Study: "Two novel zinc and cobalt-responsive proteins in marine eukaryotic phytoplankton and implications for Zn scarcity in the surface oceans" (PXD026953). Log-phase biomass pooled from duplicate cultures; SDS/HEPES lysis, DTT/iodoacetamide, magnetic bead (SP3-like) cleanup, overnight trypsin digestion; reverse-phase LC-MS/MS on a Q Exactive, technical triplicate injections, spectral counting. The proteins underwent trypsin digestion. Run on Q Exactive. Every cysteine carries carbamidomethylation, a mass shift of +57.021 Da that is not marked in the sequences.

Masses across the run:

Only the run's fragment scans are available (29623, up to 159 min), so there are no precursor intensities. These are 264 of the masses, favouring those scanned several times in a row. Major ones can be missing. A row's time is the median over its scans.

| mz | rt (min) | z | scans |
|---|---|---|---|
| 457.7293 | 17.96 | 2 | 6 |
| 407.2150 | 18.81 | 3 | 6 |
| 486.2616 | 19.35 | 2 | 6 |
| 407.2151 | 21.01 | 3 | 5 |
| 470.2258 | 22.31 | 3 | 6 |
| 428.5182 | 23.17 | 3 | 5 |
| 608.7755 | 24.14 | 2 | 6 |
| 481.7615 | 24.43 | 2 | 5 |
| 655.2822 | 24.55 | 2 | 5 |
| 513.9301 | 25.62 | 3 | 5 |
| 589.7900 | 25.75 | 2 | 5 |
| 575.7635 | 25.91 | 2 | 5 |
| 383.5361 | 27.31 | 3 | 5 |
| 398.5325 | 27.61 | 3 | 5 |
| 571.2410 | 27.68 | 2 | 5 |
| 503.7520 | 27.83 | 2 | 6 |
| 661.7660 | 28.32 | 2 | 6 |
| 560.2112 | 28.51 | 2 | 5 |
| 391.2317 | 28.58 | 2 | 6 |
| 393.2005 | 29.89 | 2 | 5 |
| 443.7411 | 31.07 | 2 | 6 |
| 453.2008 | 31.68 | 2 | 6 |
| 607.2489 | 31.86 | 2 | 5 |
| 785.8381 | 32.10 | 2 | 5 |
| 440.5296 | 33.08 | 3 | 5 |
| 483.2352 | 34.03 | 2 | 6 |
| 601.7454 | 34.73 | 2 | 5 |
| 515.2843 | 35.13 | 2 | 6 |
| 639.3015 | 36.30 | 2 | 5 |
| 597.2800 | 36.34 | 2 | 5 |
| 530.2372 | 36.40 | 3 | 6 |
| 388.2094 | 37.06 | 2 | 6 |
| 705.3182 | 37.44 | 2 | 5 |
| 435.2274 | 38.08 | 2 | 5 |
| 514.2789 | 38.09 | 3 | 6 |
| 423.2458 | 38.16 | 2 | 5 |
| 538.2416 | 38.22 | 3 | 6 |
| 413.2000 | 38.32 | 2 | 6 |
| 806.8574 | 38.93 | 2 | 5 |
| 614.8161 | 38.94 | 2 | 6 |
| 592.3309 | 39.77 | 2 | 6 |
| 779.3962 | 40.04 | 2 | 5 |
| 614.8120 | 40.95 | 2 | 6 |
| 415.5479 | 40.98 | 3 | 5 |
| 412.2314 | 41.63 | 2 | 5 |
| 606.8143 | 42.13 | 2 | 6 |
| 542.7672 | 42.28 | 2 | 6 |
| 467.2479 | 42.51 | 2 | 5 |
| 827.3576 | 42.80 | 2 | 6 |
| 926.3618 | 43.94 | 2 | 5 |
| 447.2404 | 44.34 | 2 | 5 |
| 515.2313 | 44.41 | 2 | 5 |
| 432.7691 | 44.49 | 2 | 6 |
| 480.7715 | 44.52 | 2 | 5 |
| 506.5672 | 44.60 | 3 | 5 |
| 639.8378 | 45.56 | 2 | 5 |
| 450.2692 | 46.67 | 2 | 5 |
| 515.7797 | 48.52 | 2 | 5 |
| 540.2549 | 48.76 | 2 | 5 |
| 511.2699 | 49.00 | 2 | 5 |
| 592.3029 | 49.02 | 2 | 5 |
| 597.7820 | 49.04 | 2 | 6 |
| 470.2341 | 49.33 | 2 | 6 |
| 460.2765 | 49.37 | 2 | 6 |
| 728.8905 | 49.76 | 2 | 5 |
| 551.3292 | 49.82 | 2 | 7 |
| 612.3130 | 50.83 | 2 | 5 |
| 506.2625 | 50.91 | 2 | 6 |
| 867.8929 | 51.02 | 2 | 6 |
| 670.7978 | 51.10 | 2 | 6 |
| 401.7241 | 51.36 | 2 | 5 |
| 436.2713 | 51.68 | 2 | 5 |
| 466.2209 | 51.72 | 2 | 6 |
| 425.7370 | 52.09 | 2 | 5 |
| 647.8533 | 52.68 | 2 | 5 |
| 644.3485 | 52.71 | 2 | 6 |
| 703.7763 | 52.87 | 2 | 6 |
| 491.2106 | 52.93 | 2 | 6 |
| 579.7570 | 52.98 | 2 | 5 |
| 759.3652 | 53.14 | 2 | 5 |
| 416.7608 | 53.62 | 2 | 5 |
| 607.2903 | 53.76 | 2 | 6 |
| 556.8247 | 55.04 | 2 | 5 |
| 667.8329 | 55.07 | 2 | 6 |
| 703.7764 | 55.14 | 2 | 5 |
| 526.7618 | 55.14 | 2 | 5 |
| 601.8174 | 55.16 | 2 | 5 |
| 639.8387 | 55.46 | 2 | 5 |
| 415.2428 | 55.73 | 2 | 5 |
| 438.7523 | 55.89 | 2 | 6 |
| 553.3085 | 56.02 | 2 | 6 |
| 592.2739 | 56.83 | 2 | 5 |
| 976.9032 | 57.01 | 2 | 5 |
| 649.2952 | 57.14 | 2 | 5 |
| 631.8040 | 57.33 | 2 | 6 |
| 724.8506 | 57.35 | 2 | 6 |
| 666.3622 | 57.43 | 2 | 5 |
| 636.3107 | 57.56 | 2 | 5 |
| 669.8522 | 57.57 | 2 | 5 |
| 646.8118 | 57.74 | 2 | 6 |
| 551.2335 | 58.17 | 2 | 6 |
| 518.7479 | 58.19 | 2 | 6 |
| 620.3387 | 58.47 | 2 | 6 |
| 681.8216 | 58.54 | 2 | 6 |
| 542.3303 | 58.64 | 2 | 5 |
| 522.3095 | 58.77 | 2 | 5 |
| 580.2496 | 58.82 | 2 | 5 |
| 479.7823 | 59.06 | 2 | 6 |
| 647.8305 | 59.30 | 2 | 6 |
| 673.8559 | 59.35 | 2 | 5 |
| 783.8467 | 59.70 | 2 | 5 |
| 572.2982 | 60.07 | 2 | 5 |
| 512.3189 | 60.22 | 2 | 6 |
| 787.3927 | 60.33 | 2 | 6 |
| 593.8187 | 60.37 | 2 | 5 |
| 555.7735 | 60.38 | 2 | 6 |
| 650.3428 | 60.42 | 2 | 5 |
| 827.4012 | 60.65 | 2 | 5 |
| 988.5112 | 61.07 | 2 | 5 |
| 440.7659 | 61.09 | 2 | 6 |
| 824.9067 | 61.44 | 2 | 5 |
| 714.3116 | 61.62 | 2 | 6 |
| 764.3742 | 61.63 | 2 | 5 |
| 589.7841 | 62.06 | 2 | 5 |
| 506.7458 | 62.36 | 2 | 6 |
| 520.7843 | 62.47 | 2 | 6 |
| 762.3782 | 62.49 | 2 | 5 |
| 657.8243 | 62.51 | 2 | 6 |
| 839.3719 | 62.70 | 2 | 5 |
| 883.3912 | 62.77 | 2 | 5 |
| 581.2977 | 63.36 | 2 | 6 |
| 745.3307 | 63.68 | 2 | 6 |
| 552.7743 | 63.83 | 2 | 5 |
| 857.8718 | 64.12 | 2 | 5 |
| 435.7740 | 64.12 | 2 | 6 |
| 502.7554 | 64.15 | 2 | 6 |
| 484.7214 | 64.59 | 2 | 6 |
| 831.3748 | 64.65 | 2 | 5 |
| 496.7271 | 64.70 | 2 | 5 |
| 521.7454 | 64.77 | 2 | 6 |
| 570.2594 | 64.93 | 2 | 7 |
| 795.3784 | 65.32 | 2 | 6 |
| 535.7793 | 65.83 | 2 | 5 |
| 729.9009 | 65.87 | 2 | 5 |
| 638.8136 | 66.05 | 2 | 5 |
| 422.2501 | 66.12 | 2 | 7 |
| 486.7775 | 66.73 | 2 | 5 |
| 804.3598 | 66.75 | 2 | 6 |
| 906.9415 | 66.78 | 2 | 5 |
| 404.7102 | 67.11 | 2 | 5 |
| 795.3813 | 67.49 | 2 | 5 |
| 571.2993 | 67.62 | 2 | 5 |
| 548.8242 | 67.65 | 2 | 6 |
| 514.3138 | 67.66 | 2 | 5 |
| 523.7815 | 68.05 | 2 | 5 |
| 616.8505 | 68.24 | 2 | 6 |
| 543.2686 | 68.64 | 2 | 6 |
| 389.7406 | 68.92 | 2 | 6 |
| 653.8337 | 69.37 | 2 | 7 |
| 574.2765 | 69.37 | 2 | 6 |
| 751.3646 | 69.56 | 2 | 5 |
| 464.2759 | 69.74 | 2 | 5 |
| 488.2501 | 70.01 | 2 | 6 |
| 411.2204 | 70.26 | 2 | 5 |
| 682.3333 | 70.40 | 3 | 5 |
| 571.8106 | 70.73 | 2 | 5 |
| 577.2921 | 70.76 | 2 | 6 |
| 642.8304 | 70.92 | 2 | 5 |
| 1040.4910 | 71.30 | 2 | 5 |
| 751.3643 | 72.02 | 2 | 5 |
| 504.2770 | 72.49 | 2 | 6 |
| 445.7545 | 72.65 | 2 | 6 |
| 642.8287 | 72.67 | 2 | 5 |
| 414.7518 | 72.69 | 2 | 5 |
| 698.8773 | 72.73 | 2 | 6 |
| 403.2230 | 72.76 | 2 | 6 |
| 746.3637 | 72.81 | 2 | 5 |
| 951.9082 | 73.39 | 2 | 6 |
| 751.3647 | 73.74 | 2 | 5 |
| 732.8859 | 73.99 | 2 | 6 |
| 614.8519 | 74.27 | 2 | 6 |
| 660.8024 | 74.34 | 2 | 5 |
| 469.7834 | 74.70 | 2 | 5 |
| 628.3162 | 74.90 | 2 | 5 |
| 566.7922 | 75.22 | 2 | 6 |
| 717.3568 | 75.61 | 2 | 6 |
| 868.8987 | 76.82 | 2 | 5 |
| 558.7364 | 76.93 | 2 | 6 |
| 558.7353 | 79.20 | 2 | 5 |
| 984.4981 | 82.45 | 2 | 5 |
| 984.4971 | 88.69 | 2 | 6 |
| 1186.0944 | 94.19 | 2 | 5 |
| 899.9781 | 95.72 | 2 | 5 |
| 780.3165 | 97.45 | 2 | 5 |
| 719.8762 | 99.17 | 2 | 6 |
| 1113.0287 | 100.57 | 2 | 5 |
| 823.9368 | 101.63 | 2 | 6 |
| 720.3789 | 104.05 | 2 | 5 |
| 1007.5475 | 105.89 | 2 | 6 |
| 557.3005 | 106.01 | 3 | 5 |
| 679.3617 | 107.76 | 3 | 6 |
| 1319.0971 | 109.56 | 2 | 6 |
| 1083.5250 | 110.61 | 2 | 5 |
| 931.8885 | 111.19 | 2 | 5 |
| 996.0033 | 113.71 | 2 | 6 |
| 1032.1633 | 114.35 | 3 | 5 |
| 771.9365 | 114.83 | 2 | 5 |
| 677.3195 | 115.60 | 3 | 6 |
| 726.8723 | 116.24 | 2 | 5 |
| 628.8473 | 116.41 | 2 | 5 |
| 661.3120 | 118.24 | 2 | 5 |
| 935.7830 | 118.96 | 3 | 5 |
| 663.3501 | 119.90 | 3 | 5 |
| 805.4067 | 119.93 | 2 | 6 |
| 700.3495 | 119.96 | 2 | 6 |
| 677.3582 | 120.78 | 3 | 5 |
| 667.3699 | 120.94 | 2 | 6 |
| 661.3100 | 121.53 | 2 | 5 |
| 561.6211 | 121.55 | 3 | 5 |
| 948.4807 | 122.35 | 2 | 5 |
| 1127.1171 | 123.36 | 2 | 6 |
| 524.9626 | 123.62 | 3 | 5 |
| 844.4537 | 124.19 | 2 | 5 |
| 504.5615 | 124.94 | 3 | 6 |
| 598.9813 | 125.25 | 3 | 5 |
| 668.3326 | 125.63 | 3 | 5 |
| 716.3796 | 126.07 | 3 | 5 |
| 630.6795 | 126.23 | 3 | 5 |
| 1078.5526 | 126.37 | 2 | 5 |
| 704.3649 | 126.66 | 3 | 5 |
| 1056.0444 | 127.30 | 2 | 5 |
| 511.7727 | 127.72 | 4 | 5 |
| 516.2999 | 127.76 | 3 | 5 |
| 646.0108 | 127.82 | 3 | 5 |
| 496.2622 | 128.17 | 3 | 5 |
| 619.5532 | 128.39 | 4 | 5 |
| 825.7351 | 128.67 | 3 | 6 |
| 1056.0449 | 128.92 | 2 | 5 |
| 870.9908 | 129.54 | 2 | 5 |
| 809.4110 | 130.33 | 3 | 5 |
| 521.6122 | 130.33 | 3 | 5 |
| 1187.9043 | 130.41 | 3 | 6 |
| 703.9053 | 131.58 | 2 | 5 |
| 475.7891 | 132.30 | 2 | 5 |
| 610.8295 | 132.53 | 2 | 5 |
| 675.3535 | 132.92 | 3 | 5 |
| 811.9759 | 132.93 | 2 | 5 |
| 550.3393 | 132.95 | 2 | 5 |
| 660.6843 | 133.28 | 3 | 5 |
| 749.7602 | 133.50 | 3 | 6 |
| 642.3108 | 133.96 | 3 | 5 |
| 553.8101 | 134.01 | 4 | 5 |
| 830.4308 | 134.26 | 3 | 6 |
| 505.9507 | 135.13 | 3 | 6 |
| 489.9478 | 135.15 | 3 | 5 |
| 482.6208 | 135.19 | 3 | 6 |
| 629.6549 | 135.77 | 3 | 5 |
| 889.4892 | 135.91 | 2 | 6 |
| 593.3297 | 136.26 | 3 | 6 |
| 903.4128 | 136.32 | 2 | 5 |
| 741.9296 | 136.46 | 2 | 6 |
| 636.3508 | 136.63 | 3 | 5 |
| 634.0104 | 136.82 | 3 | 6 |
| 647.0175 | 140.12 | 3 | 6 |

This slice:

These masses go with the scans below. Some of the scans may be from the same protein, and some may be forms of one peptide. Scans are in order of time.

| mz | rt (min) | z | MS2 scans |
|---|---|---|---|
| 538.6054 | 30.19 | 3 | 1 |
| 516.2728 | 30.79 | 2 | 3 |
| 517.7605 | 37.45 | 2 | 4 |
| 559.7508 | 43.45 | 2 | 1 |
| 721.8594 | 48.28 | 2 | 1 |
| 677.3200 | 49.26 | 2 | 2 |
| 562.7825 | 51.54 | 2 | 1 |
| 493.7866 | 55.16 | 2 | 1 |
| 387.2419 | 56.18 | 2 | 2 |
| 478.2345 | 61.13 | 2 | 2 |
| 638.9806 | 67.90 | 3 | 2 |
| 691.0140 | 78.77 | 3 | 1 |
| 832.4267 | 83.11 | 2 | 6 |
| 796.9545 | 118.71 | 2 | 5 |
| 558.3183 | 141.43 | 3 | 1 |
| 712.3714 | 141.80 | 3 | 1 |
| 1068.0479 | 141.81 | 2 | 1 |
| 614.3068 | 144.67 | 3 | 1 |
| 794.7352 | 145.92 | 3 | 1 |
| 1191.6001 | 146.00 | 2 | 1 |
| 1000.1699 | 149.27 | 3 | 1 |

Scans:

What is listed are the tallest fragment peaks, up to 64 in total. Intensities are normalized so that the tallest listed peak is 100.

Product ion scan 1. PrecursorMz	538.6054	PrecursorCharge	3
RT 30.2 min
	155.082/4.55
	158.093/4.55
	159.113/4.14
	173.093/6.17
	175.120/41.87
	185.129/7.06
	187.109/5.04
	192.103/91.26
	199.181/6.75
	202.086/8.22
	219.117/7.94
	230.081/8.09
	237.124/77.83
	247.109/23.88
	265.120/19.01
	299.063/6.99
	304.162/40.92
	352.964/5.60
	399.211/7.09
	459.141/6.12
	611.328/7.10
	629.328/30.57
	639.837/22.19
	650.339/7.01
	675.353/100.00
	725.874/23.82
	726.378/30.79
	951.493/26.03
Assignments: y1 +R 175.120; y2 +E 304.162; y5 +PVE 629.328; y8 +PPQ 951.493; y10^2+ +NR 611.328; y11^2+ +G 639.837; y12^2+ +A 675.353; y13^2+ +T 725.874; b2 +YT 265.120; y1-NH3 158.093; b2-H2O 247.109; a2 237.124; internal TA-H2O 155.082; internal TA 173.093; internal AGNR 399.211; y13^2+ isotope 726.378
Proposed peptide: YTAGNRPPQPVEER
Est. probability: 99%

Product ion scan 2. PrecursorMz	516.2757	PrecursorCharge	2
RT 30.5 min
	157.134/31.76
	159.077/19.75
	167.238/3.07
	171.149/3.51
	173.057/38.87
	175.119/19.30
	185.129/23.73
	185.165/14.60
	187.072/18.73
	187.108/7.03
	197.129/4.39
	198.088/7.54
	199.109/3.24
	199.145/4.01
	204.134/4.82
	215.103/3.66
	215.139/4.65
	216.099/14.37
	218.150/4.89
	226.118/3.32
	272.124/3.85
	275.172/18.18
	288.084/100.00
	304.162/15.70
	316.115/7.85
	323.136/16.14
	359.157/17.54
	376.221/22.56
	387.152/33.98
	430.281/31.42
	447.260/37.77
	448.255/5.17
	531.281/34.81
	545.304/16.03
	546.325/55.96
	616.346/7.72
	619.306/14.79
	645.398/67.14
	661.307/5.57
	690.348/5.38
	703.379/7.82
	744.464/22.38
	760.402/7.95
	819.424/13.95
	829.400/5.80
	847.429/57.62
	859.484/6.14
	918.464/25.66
Assignments: y1 +R 175.119; y4 +GVV 430.281; y5 +D 545.304; y6 +A 616.346; y7 +S 703.379; y8 +G 760.402; y9 +S 847.429; y10 +A 918.464; b2 +LA 185.129; a2 157.134; internal ASG-H2O 198.088; internal ASG 216.099; internal DGV 272.124
Proposed peptide: LASGSADGVVR
Est. probability: 99%

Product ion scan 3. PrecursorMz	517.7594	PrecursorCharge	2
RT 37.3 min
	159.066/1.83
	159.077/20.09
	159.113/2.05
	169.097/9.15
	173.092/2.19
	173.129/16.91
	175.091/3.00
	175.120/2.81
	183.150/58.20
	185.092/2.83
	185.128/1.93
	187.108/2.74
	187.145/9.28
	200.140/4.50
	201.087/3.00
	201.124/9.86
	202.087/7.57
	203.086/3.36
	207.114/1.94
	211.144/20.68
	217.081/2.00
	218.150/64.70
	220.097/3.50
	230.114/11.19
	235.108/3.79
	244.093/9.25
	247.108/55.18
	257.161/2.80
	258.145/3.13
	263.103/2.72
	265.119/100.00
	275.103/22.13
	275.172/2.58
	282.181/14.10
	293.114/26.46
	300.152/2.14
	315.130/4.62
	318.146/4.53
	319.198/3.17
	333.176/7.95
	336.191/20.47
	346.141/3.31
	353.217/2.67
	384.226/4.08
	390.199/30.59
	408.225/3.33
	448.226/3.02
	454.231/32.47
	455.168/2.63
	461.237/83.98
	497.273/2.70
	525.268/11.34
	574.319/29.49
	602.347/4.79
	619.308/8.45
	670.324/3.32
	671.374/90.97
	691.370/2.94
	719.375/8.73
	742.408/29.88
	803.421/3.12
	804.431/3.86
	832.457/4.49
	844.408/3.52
Assignments: y2 +AK 218.150; y3 +D 333.176; y4 +G 390.199; y5 +A 461.237; y6 +I 574.319; y7 +P 671.374; y7^2+ 336.191; y8 +A 742.408; b2 +EY 293.114; y2-H2O 200.140; y2-NH3 201.124; b2-H2O 275.103; b3-H2O 346.141; a2 265.119; internal AP 169.097; internal PI-CO 183.150; internal IA 185.128; internal YA-CO 207.114; internal PI 211.144; internal YA 235.108; internal AGD 244.093; internal API 282.181; internal AGDA 315.130; internal APIA 353.217; internal PIAGD 454.231; internal PIAGDA 525.268
Proposed peptide: EYAPIAGDAK
Est. probability: 99%

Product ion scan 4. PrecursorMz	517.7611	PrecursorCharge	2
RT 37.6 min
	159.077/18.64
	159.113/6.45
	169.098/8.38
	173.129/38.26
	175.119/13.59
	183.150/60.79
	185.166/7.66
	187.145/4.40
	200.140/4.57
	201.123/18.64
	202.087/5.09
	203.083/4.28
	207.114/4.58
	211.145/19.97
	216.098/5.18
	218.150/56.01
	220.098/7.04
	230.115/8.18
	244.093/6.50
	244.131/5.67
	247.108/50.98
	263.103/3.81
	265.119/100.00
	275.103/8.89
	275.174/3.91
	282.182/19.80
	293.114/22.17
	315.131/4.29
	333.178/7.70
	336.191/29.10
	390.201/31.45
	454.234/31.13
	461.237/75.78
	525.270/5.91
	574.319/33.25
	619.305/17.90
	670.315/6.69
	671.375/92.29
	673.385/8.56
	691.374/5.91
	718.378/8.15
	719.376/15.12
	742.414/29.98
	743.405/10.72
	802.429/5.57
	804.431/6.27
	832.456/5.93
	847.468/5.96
Same precursor as scan 3 and at about the same time. Recurring here: scan 3's y2, y3, y4, y5, y6, y7, y7^2+ and y8.
Assignments: y2 +AK 218.150; y3 +D 333.178; y4 +G 390.201; y5 +A 461.237; y6 +I 574.319; y7 +P 671.375; y7^2+ 336.191; y8 +A 742.414; b2 +EY 293.114; y2-H2O 200.140; y2-NH3 201.123; b2-H2O 275.103; a2 265.119; internal AP 169.098; internal PI-CO 183.150; internal PI 211.145; internal AGD 244.093; internal API 282.182; internal AGDA 315.131; internal PIAGD 454.234; internal PIAGDA 525.270
Proposed peptide: EYAPIAGDAK
Est. probability: 99%

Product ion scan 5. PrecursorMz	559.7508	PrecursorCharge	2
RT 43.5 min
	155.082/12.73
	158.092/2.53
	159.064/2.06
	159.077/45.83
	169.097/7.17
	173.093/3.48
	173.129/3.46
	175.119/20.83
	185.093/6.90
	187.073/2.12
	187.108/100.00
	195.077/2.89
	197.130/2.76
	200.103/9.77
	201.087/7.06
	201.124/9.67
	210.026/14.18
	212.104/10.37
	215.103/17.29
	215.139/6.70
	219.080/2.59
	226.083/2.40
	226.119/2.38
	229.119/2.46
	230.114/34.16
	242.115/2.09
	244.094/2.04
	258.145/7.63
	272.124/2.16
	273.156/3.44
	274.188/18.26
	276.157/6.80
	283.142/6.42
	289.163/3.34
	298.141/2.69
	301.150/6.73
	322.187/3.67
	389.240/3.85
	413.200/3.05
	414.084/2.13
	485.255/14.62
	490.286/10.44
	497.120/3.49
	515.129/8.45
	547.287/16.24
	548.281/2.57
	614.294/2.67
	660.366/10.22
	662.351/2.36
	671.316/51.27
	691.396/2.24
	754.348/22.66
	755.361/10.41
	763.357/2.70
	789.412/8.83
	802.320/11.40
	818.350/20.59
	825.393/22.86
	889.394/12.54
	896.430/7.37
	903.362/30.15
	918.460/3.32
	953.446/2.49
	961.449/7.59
Assignments: y1 +R 175.119; y2 +F 322.187; y3 +Y 485.255; y4 +E 614.294; y5 +G 671.316; y6 +M[Oxidation] 818.350; y7 +A 889.394; b2 +TG 159.077; b3 +A 230.114; b4 +A 301.150; y1-NH3 158.092; y6-CH4SO 754.348; y7-CH4SO 825.393; y8-CH4SO 896.430; y9-CH4SO 953.446; b3-H2O 212.104; b4-H2O 283.142; a4 273.156; internal GAA 200.103
Proposed peptide: TGAAM[Oxidation]GEYFR
Est. probability: 99%

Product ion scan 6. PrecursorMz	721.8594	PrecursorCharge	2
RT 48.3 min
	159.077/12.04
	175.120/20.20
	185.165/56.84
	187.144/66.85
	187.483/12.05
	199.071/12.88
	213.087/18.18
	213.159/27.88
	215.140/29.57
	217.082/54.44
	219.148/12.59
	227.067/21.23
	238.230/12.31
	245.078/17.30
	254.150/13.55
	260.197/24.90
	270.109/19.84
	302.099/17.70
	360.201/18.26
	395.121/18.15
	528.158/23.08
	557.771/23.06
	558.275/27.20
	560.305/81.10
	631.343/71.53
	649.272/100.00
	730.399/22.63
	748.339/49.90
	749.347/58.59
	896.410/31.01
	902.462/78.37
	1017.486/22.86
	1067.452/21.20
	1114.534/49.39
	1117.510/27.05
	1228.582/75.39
Assignments: y2 +LK 260.197; y5 +GNE 560.305; y6 +A 631.343; y7 +V 730.399; y9 +GD 902.462; y10 +D 1017.486; y11 +P 1114.534; y11^2+ 557.771; y13 +GG 1228.582; b2 +IT 215.140; b3-H2O 254.150; a2 187.144; internal TG 159.077; internal PD 213.087; internal GPD 270.109; y11^2+ isotope 558.275
Proposed peptide: ITGGPDGDVAGNELK
Est. probability: 95%

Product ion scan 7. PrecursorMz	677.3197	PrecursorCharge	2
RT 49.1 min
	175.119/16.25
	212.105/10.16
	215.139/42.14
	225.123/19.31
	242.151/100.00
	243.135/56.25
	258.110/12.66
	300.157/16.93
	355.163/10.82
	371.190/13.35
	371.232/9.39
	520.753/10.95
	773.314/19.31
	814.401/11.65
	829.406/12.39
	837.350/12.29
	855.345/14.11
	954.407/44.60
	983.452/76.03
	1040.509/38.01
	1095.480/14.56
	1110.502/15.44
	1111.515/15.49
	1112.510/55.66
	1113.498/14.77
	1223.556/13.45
Assignments: y1 +R 175.119; y6 855.345; y7 +V 954.407; y9 +GV 1110.502; b2 +LE 243.135; b3 +G 300.157; b2-H2O 225.123; a2 215.139; y9 isotope 1111.515
Proposed peptide: LEGVVQNYCDR as its M+1 isotope
Est. probability: 95%

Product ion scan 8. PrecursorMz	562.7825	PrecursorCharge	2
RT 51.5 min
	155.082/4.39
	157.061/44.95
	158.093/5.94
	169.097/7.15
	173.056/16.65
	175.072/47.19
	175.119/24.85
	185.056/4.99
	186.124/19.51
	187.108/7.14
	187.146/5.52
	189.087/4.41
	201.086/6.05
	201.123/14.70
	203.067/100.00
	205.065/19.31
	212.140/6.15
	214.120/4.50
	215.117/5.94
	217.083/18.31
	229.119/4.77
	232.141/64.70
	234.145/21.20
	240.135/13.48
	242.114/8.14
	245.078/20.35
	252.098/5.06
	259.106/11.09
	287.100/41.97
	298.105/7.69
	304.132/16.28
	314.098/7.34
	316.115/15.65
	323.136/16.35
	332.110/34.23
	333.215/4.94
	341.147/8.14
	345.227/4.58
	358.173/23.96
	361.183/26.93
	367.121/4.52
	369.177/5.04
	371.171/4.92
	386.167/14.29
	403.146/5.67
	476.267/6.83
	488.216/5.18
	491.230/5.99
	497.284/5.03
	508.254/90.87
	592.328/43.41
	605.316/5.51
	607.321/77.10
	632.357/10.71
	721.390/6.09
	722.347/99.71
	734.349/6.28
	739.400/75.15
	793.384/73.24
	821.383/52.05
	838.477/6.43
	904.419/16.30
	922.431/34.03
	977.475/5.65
Assignments: y2 +SK 234.145; y3 +V 333.215; y6 +GTT 592.328; y7 +F 739.400; y8 +V 838.477; b2 +GD 173.056; b3 +N 287.100; b4 +V 386.167; y7-H2O 721.390; a3 259.106; a4 358.173
Proposed peptide: GDNVFGTTVSK
Est. probability: 99%

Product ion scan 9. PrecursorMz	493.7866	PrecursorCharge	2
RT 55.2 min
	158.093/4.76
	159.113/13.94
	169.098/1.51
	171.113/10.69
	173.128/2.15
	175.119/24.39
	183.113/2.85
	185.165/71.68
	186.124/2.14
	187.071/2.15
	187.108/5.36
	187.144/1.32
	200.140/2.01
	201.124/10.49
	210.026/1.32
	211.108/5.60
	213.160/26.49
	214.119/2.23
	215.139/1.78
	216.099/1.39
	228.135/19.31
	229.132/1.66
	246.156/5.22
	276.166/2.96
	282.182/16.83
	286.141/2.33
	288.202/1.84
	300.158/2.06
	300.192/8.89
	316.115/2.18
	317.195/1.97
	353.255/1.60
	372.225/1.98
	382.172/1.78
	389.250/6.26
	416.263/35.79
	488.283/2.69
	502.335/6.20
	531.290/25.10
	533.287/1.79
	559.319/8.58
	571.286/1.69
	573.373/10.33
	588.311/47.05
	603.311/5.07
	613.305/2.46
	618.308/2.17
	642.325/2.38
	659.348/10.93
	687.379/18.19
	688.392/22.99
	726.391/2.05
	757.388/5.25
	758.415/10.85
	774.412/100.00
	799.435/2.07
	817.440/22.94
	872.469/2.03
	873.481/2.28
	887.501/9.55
Assignments: y1 +R 175.119; y2 +A 246.156; y4 +GI 416.263; y5 +D 531.290; y6 +G 588.311; y7 +V 687.379; y8 +S 774.412; y9 +I 887.501; b2 +VI 213.160; b3 +S 300.192; y1-NH3 158.093; y2-NH3 229.132; y6-NH3 571.286; y8-NH3 757.388; b3-H2O 282.182; a2 185.165; internal SV-CO 159.113; internal SV-H2O 169.098; internal GI 171.113; internal IS-CO 173.128; internal IS-H2O 183.113; internal SV 187.108; internal IS 201.124; internal DGI 286.141
Proposed peptide: VISVGDGIAR
Est. probability: 99%

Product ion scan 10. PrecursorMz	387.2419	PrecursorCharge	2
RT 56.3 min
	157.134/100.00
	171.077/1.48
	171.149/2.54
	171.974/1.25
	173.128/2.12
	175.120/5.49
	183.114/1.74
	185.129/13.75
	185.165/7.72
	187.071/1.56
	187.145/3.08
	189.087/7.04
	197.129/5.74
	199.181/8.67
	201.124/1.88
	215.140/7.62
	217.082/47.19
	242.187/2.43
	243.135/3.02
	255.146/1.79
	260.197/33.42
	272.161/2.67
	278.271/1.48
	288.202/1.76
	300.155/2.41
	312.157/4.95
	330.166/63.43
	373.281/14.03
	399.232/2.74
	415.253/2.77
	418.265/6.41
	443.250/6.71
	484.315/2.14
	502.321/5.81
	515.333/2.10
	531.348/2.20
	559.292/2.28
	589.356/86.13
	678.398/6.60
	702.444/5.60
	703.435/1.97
Assignments: y2 +IK 260.197; y3 +L 373.281; y4 +E 502.321; y5 +S 589.356; y6 +I 702.444; b2 +AI 185.129; b3 +S 272.161; y2-H2O 242.187; y4-H2O 484.315; a2 157.134; internal IS-CO 173.128; internal IS-H2O 183.114; internal SE-CO 189.087; internal IS 201.124; internal EL-CO 215.140; internal SE 217.082; internal EL 243.135; internal ISE-H2O 312.157; internal ISE 330.166; internal ISEL 443.250
Proposed peptide: AISELIK
Est. probability: 95%

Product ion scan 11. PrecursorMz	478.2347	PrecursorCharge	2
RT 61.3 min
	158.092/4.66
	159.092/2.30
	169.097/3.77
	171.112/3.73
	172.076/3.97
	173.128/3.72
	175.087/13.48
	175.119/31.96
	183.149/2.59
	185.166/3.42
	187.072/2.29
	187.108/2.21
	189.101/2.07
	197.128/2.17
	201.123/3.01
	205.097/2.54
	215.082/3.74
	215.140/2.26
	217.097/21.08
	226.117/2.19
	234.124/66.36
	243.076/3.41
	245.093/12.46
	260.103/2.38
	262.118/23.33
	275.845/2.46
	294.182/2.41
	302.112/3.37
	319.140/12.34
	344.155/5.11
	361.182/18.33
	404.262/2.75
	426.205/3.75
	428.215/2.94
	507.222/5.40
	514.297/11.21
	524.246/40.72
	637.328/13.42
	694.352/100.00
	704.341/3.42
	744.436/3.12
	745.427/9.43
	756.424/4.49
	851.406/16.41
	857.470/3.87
Assignments: y1 +R 175.119; y3 +GE 361.182; y4 +Y 524.246; y5 +L 637.328; y6 +G 694.352; b2 +NF 262.118; b3 +G 319.140; y1-NH3 158.092; y3-NH3 344.155; y4-NH3 507.222; b2-NH3 245.093; b3-NH3 302.112; a2 234.124; internal GL 171.112; internal GE 187.072; internal FG 205.097
Proposed peptide: NFGLYGER
Est. probability: 99%

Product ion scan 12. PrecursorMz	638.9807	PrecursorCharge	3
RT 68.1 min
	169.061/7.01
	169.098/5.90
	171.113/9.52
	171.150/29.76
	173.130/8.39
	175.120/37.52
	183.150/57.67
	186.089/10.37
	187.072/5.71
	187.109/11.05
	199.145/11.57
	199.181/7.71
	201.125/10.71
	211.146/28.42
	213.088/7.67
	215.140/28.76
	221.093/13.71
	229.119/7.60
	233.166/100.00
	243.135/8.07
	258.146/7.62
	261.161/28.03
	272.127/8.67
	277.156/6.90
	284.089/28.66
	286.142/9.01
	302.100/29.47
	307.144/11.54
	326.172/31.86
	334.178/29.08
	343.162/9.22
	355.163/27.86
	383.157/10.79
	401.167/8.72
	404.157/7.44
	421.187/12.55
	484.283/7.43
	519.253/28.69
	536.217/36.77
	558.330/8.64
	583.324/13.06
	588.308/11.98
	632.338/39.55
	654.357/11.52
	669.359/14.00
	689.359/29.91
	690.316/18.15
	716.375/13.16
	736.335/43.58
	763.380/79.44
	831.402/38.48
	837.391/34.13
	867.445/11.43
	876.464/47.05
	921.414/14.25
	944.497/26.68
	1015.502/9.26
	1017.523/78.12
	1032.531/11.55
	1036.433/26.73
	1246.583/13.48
Assignments: y2 +CK 307.144; y3 +N 421.187; y4 +D 536.217; y6 +SL 736.335; y9 +GGA 921.414; y10 +D 1036.433; y12 +PI 1246.583; b2 +VV 199.145; b5 +DGI 484.283; b7 +GQ 669.359; y3-NH3 404.157; a2 171.150
Proposed peptide: VVDGIGQPIDGGASLDNCK
Est. probability: 99%

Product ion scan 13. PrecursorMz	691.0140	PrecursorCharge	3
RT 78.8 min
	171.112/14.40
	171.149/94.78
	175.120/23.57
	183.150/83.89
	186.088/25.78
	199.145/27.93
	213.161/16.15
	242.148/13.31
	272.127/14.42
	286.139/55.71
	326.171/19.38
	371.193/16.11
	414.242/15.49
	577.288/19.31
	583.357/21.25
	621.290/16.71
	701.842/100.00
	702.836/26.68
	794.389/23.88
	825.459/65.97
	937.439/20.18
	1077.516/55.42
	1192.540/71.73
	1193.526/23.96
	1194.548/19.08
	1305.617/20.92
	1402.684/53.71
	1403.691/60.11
Compared with scan 12, the neutral mass is about 156.10 Da heavier. Recurring here: that scan's b2. Shifted by that mass: scan 12's y3 to 577.288 (y4 here), y9 to 1077.516 (y10 here), y10 to 1192.540 (y11 here), y12 to 1402.684 (y13 here).
Assignments: y1 +R 175.120; y4 +NCK 577.288; y10 1077.516; y11 +D 1192.540; y12 +I 1305.617; y13 +P 1402.684; y13^2+ 701.842; y15^2+ +GQ 794.389; b2 +VV 199.145; b4 +DG 371.193; a2 171.149; internal GI 171.112; internal GQ 186.088; internal VDG 272.127; internal DGI 286.139; internal PID 326.171; y13 isotope 1403.691
Proposed peptide: VVDGIGQPIDGGASLDNCKR
Est. probability: 90%

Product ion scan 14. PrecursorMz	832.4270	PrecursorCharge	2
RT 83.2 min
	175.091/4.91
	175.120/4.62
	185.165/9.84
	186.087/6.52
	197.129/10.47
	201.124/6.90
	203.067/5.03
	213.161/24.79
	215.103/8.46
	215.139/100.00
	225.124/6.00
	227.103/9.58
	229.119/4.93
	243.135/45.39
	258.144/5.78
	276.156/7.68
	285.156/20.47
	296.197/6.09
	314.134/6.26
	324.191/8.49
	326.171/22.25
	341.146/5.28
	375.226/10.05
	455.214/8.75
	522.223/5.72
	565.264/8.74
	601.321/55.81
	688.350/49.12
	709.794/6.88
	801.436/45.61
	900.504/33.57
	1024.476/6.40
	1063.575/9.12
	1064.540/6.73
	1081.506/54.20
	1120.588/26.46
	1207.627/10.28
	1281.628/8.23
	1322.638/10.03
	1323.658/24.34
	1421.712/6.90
Assignments: y2 +EK 276.156; y3 +V 375.226; y5 +PE 601.321; y6 +S 688.350; y7 +L 801.436; y8 +V 900.504; y9 +Y 1063.575; y10 +G 1120.588; y11 +S 1207.627; y12 +D 1322.638; y13 +V 1421.712; b2 +EI 243.135; y2-H2O 258.144; b2-H2O 225.124; b3-H2O 324.191; a2 215.139; internal IV-CO 185.165; internal LS 201.124; internal DS 203.067; internal IV 213.161; internal VD 215.103; internal PE 227.103; internal EV 229.119; internal SPE 314.134; internal PEV 326.171; internal PEVE 455.214
Proposed peptide: EIVDSGYVLSPEVEK
Est. probability: 99%

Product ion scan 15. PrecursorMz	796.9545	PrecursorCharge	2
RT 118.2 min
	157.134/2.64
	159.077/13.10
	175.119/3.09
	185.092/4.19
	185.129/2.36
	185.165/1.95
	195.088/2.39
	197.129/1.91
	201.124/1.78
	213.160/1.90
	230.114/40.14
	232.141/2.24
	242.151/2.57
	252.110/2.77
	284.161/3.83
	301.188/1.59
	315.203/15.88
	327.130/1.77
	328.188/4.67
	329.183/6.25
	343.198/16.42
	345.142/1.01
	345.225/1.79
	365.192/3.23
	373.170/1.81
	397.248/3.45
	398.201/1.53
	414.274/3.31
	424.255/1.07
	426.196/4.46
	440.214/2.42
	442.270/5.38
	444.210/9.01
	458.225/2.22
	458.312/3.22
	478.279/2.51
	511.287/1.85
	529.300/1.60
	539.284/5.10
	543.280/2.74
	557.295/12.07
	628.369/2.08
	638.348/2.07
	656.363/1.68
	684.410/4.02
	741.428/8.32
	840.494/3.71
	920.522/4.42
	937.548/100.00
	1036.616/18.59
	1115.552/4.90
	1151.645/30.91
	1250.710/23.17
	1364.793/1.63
Assignments: y1 +R 175.119; y2 +G 232.141; y3 +L 345.225; y4 +L 458.312; y6 +PE 684.410; y7 +G 741.428; y8 +V 840.494; y9 +P 937.548; y10 +V 1036.616; y11 +D 1151.645; y12 +V 1250.710; b2 +TG 159.077; b3 +A 230.114; b4 +I 343.198; b5 +V 442.270; b6 +D 557.295; b7 +V 656.363; y9-NH3 920.522; b5-H2O 424.255; b6-H2O 539.284; b7-H2O 638.348; a4 315.203; a5 414.274; a6 529.300; a7 628.369; internal AI-CO 157.134; internal AI 185.129; internal IV-CO 185.165; internal VP 197.129; internal IV 213.160; internal GAI 242.151; internal IVD 328.188
Proposed peptide: TGAIVDVPVGPELLGR
Est. probability: 99%

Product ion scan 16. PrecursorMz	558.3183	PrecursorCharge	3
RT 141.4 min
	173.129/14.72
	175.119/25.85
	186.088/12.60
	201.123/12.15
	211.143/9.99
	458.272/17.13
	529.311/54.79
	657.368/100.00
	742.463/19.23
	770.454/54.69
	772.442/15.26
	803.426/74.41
Assignments: y7 803.426; b4 458.272; b5 +A 529.311; b6 +Q 657.368; b7 +L 770.454; a7 742.463; internal GQ 186.088
Proposed peptide: RSTIAQLVGQLDDKK as its M+1 isotope
Est. probability: 90%

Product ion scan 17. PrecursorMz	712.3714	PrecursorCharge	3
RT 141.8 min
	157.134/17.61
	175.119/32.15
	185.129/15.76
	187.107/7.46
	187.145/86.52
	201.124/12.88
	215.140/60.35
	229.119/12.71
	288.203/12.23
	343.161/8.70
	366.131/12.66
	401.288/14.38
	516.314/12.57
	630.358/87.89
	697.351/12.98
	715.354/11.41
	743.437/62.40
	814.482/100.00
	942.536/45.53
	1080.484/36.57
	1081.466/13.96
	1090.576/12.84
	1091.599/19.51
Assignments: y1 +R 175.119; y2 +L 288.203; y3 +L 401.288; y4 +D 516.314; y5 +N 630.358; y6 +I 743.437; y7 +A 814.482; y8 +Q 942.536; b2 +TL 215.140; b11 1080.484; b8-H2O 697.351; a2 187.145; internal AI-CO 157.134; internal AI 185.129; internal DL-CO 201.124; internal DL 229.119; internal IND 343.161; internal YSD 366.131
Proposed peptide: TLIGGSGEYSDLQAINDLLR
Est. probability: 99%

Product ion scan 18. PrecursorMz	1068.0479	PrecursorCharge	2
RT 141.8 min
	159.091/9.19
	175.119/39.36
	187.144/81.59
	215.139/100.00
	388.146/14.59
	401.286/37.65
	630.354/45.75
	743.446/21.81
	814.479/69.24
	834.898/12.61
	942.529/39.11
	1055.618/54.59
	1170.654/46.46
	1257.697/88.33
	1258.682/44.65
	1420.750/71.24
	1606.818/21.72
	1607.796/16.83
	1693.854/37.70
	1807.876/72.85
The same neutral mass as scan 17, at another charge and at about the same time. The peaks in common include that scan's b2, y1, y3, y5, y6, y7 and y8.
Assignments: y1 +R 175.119; y3 +LL 401.286; y5 +ND 630.354; y6 +I 743.446; y7 +A 814.479; y8 +Q 942.529; y9 +L 1055.618; y10 +D 1170.654; y11 +S 1257.697; y12 +Y 1420.750; y14 +GE 1606.818; y15 +S 1693.854; y17 +GG 1807.876; b2 +TL 215.139; a2 187.144
Proposed peptide: TLIGGSGEYSDLQAINDLLR
Est. probability: 99%

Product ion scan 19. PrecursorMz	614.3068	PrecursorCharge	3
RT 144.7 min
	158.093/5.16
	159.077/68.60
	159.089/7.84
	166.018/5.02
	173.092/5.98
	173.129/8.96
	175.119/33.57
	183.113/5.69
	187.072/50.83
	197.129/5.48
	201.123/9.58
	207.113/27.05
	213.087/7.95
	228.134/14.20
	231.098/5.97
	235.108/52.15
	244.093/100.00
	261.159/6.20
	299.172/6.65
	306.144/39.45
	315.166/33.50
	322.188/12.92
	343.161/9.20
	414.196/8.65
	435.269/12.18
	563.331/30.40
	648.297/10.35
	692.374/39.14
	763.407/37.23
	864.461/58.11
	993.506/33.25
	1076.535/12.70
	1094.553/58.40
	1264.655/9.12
Assignments: y1 +R 175.119; y2 +F 322.188; y3 +L 435.269; y4 +Q 563.331; y5 +E 692.374; y6 +A 763.407; y7 +T 864.461; y8 +E 993.506; y9 +T 1094.553; y11 +AV 1264.655; b2 +DA 187.072; b3 +G 244.093; b4 +V 343.161; b5 +A 414.196; b7 +YA 648.297; y1-NH3 158.093; y9-H2O 1076.535; a2 159.077; a4 315.166; internal TA 173.092; internal VT-CO 173.129; internal VT-H2O 183.113; internal VT 201.123; internal AY-CO 207.113; internal TE-H2O 213.087; internal AGV 228.134; internal TE 231.098; internal AY 235.108; internal LF 261.159; internal AGVA 299.172; internal AYA 306.144
Proposed peptide: DAGVAYAVTETAEQLFR
Est. probability: 99%

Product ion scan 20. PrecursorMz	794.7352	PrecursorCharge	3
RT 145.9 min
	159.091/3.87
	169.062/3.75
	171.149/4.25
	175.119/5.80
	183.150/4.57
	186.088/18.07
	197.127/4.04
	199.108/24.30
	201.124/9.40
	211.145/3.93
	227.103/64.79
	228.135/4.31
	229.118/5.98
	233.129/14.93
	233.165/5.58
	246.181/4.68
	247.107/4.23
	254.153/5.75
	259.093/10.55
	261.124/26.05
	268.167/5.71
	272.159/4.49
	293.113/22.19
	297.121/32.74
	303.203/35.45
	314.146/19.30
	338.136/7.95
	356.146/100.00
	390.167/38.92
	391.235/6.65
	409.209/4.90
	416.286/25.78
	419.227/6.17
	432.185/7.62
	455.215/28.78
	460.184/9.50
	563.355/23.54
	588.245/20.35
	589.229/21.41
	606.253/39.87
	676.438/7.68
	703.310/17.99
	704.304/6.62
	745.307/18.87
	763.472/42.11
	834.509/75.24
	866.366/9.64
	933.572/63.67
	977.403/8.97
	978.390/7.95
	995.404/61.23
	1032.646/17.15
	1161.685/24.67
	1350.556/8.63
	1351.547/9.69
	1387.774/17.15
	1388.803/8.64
Assignments: y2 +VK 246.181; y3 +G 303.203; y4 +I 416.286; y5 +F 563.355; y6 +L 676.438; y7 +S 763.472; y8 +A 834.509; y9 +V 933.572; y10 +V 1032.646; y11 +E 1161.685; y13 +PE 1387.774; b2 +QG 186.088; b3 +Q 314.146; b5 +YE 606.253; b6 +P 703.310; b7 +Y 866.366; b8 +E 995.404; b11 +PEE 1350.556; b2-NH3 169.062; b3-NH3 297.121; b4-NH3 460.184; b5-H2O 588.245; b5-NH3 589.229; b8-H2O 977.403; b8-NH3 978.390; internal EP-CO 199.108; internal SL 201.124; internal EP 227.103; internal EV 229.118; internal PY-CO 233.129; internal EE 259.093; internal PY 261.124; internal ASL 272.159; internal YE 293.113; internal EPE-H2O 338.136; internal EPE 356.146; internal YEP 390.167; internal ASLF 419.227; internal PEEV 455.215; internal PYEPEE 745.307
Proposed peptide: QGQYEPYEPEEVVASLFIGVK
Est. probability: 99%

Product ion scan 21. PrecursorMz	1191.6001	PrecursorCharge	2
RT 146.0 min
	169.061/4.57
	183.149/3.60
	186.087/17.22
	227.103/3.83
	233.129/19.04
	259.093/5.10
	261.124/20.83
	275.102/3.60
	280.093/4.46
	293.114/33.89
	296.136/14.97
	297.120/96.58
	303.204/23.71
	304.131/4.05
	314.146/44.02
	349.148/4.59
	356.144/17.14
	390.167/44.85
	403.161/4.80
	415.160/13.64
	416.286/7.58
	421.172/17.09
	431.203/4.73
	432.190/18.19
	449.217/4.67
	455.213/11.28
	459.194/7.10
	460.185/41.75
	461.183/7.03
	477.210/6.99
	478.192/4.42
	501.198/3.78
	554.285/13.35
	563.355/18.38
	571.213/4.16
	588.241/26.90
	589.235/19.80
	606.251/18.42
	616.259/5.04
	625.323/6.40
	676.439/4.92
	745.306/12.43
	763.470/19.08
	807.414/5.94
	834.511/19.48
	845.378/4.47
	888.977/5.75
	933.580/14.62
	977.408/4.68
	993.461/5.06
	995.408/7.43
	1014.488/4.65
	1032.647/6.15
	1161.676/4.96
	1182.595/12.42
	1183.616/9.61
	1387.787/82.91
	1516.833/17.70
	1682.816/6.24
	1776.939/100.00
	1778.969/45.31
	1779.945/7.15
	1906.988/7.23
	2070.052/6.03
The same neutral mass as scan 20, at another charge and at about the same time. Recurring here: that scan's y5, y6, y7, y8, y9, y10, y11 and y13.
Assignments: y3 +GVK 303.204; y4 +I 416.286; y5 +F 563.355; y6 +L 676.439; y7 +S 763.470; y8 +A 834.511; y9 +V 933.580; y10 +V 1032.647; y11 +E 1161.676; y13 +PE 1387.787; y14 +E 1516.833; y16 +PY 1776.939; y16^2+ 888.977; b2 +QG 186.087; b3 +Q 314.146; b4 +Y 477.210; b5 +E 606.251; b8 +PYE 995.408; b2-NH3 169.061; b3-H2O 296.136; b3-NH3 297.120; b4-H2O 459.194; b4-NH3 460.185; b5-H2O 588.241; b8-H2O 977.408; a4 449.217; prec-H2O^2+ 1182.595; internal EP 227.103; internal PY-CO 233.129; internal EE 259.093; internal PY 261.124; internal YE-H2O 275.102; internal YE 293.114; internal GQY 349.148; internal EPE 356.144; internal YEP 390.167; internal QYE-H2O 403.161; internal QYE 421.172; internal PEEV 455.213; internal GQYE 478.192; internal PEEVV 554.285; internal PYEPE 616.259; internal PEEVVA 625.323; internal PYEPEE 745.306
Proposed peptide: QGQYEPYEPEEVVASLFIGVK
Est. probability: 99%

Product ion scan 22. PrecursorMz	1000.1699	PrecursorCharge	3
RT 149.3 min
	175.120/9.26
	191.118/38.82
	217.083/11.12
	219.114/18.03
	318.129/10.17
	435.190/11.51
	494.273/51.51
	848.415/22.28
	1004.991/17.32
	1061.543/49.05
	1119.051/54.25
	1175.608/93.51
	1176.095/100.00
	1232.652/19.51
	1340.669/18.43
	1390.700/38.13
Assignments: y1 +R 175.120; y4 +YVG 494.273; y14^2+ 848.415; y17^2+ +VVD 1004.991; y18^2+ +L 1061.543; y19^2+ +D 1119.051; y20^2+ +L 1175.608; y24^2+ 1390.700; b2 +AF 219.114; b4 +TD 435.190; a2 191.118; internal TD 217.083; internal TDT 318.129
Proposed peptide: AFTDTILDLVVDTEETREEIVDYVGR
Est. probability: 90%

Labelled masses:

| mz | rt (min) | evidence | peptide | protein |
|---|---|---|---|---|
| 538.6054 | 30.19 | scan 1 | YTAGNRPPQPVEER | PX domain-containing protein (B8LBG2) |
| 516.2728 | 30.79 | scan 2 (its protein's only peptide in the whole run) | LASGSADGVVR | WD40 repeat-like protein (B8LD23) (rests on one peptide) |
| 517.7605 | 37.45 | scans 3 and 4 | EYAPIAGDAK | AAT2 |
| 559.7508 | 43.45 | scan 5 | TGAAM[Oxidation]GEYFR | atpA |
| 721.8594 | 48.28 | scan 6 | ITGGPDGDVAGNELK | Glutamate dehydrogenase (B8BVC6) |
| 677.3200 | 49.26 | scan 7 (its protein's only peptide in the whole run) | LEGVVQNYCDR as its M+1 isotope | rps4 (rests on one peptide) |
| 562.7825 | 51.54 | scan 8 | GDNVFGTTVSK | PX domain-containing protein (B8LBG2) |
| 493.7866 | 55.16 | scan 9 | VISVGDGIAR | atpA |
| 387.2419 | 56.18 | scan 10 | AISELIK | AAT2 |
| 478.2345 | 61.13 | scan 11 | NFGLYGER | AAT2 |
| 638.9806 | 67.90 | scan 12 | VVDGIGQPIDGGASLDNCK | atpA |
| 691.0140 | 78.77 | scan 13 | VVDGIGQPIDGGASLDNCKR | atpA |
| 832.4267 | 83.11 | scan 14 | EIVDSGYVLSPEVEK | atpA |
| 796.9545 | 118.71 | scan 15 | TGAIVDVPVGPELLGR | atpA |
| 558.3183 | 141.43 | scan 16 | RSTIAQLVGQLDDKK as its M+1 isotope | atpA |
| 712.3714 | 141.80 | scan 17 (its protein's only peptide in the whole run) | TLIGGSGEYSDLQAINDLLR | Proteasome subunit beta (B8LBU0) (rests on one peptide) |
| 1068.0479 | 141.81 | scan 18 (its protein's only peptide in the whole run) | TLIGGSGEYSDLQAINDLLR | Proteasome subunit beta (B8LBU0) (rests on one peptide) |
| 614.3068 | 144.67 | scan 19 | DAGVAYAVTETAEQLFR | 3-hydroxyisobutyrate dehydrogenase (B8BV12) |
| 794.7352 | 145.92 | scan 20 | QGQYEPYEPEEVVASLFIGVK | atpA |
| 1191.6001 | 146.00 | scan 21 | QGQYEPYEPEEVVASLFIGVK | atpA |
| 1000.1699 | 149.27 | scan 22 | AFTDTILDLVVDTEETREEIVDYVGR | Glutamate dehydrogenase (B8BVC6) |

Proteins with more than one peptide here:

- Scans 1 and 8: 2 peptides of PX domain-containing protein (THAPSDRAFT_24379, B8LBG2, Thalassiosira pseudonana). These scans cover residues 44-57 and 203-213 of its 375 residues.
- Scans 3, 4, 10 and 11: 3 peptides of aspartate transaminase (AAT2, B8BQR8, Thalassiosira pseudonana). These scans cover residues 78-87, 208-214 and 260-267 of its 416 residues.
- Scans 5, 9, 12, 13, 14, 15, 16, 20 and 21: 8 peptides of ATP synthase subunit alpha (atpA, B8C6C6, Thalassiosira pseudonana). These scans cover residues 68-77, 128-163, 241-255, 280-289, 461-481 and 513-527 of its 542 residues.
- Scans 6 and 22: 2 peptides of Glutamate dehydrogenase (THAPSDRAFT_268335, B8BVC6, Thalassiosira pseudonana). These scans cover residues 120-145 and 226-240 of its 584 residues.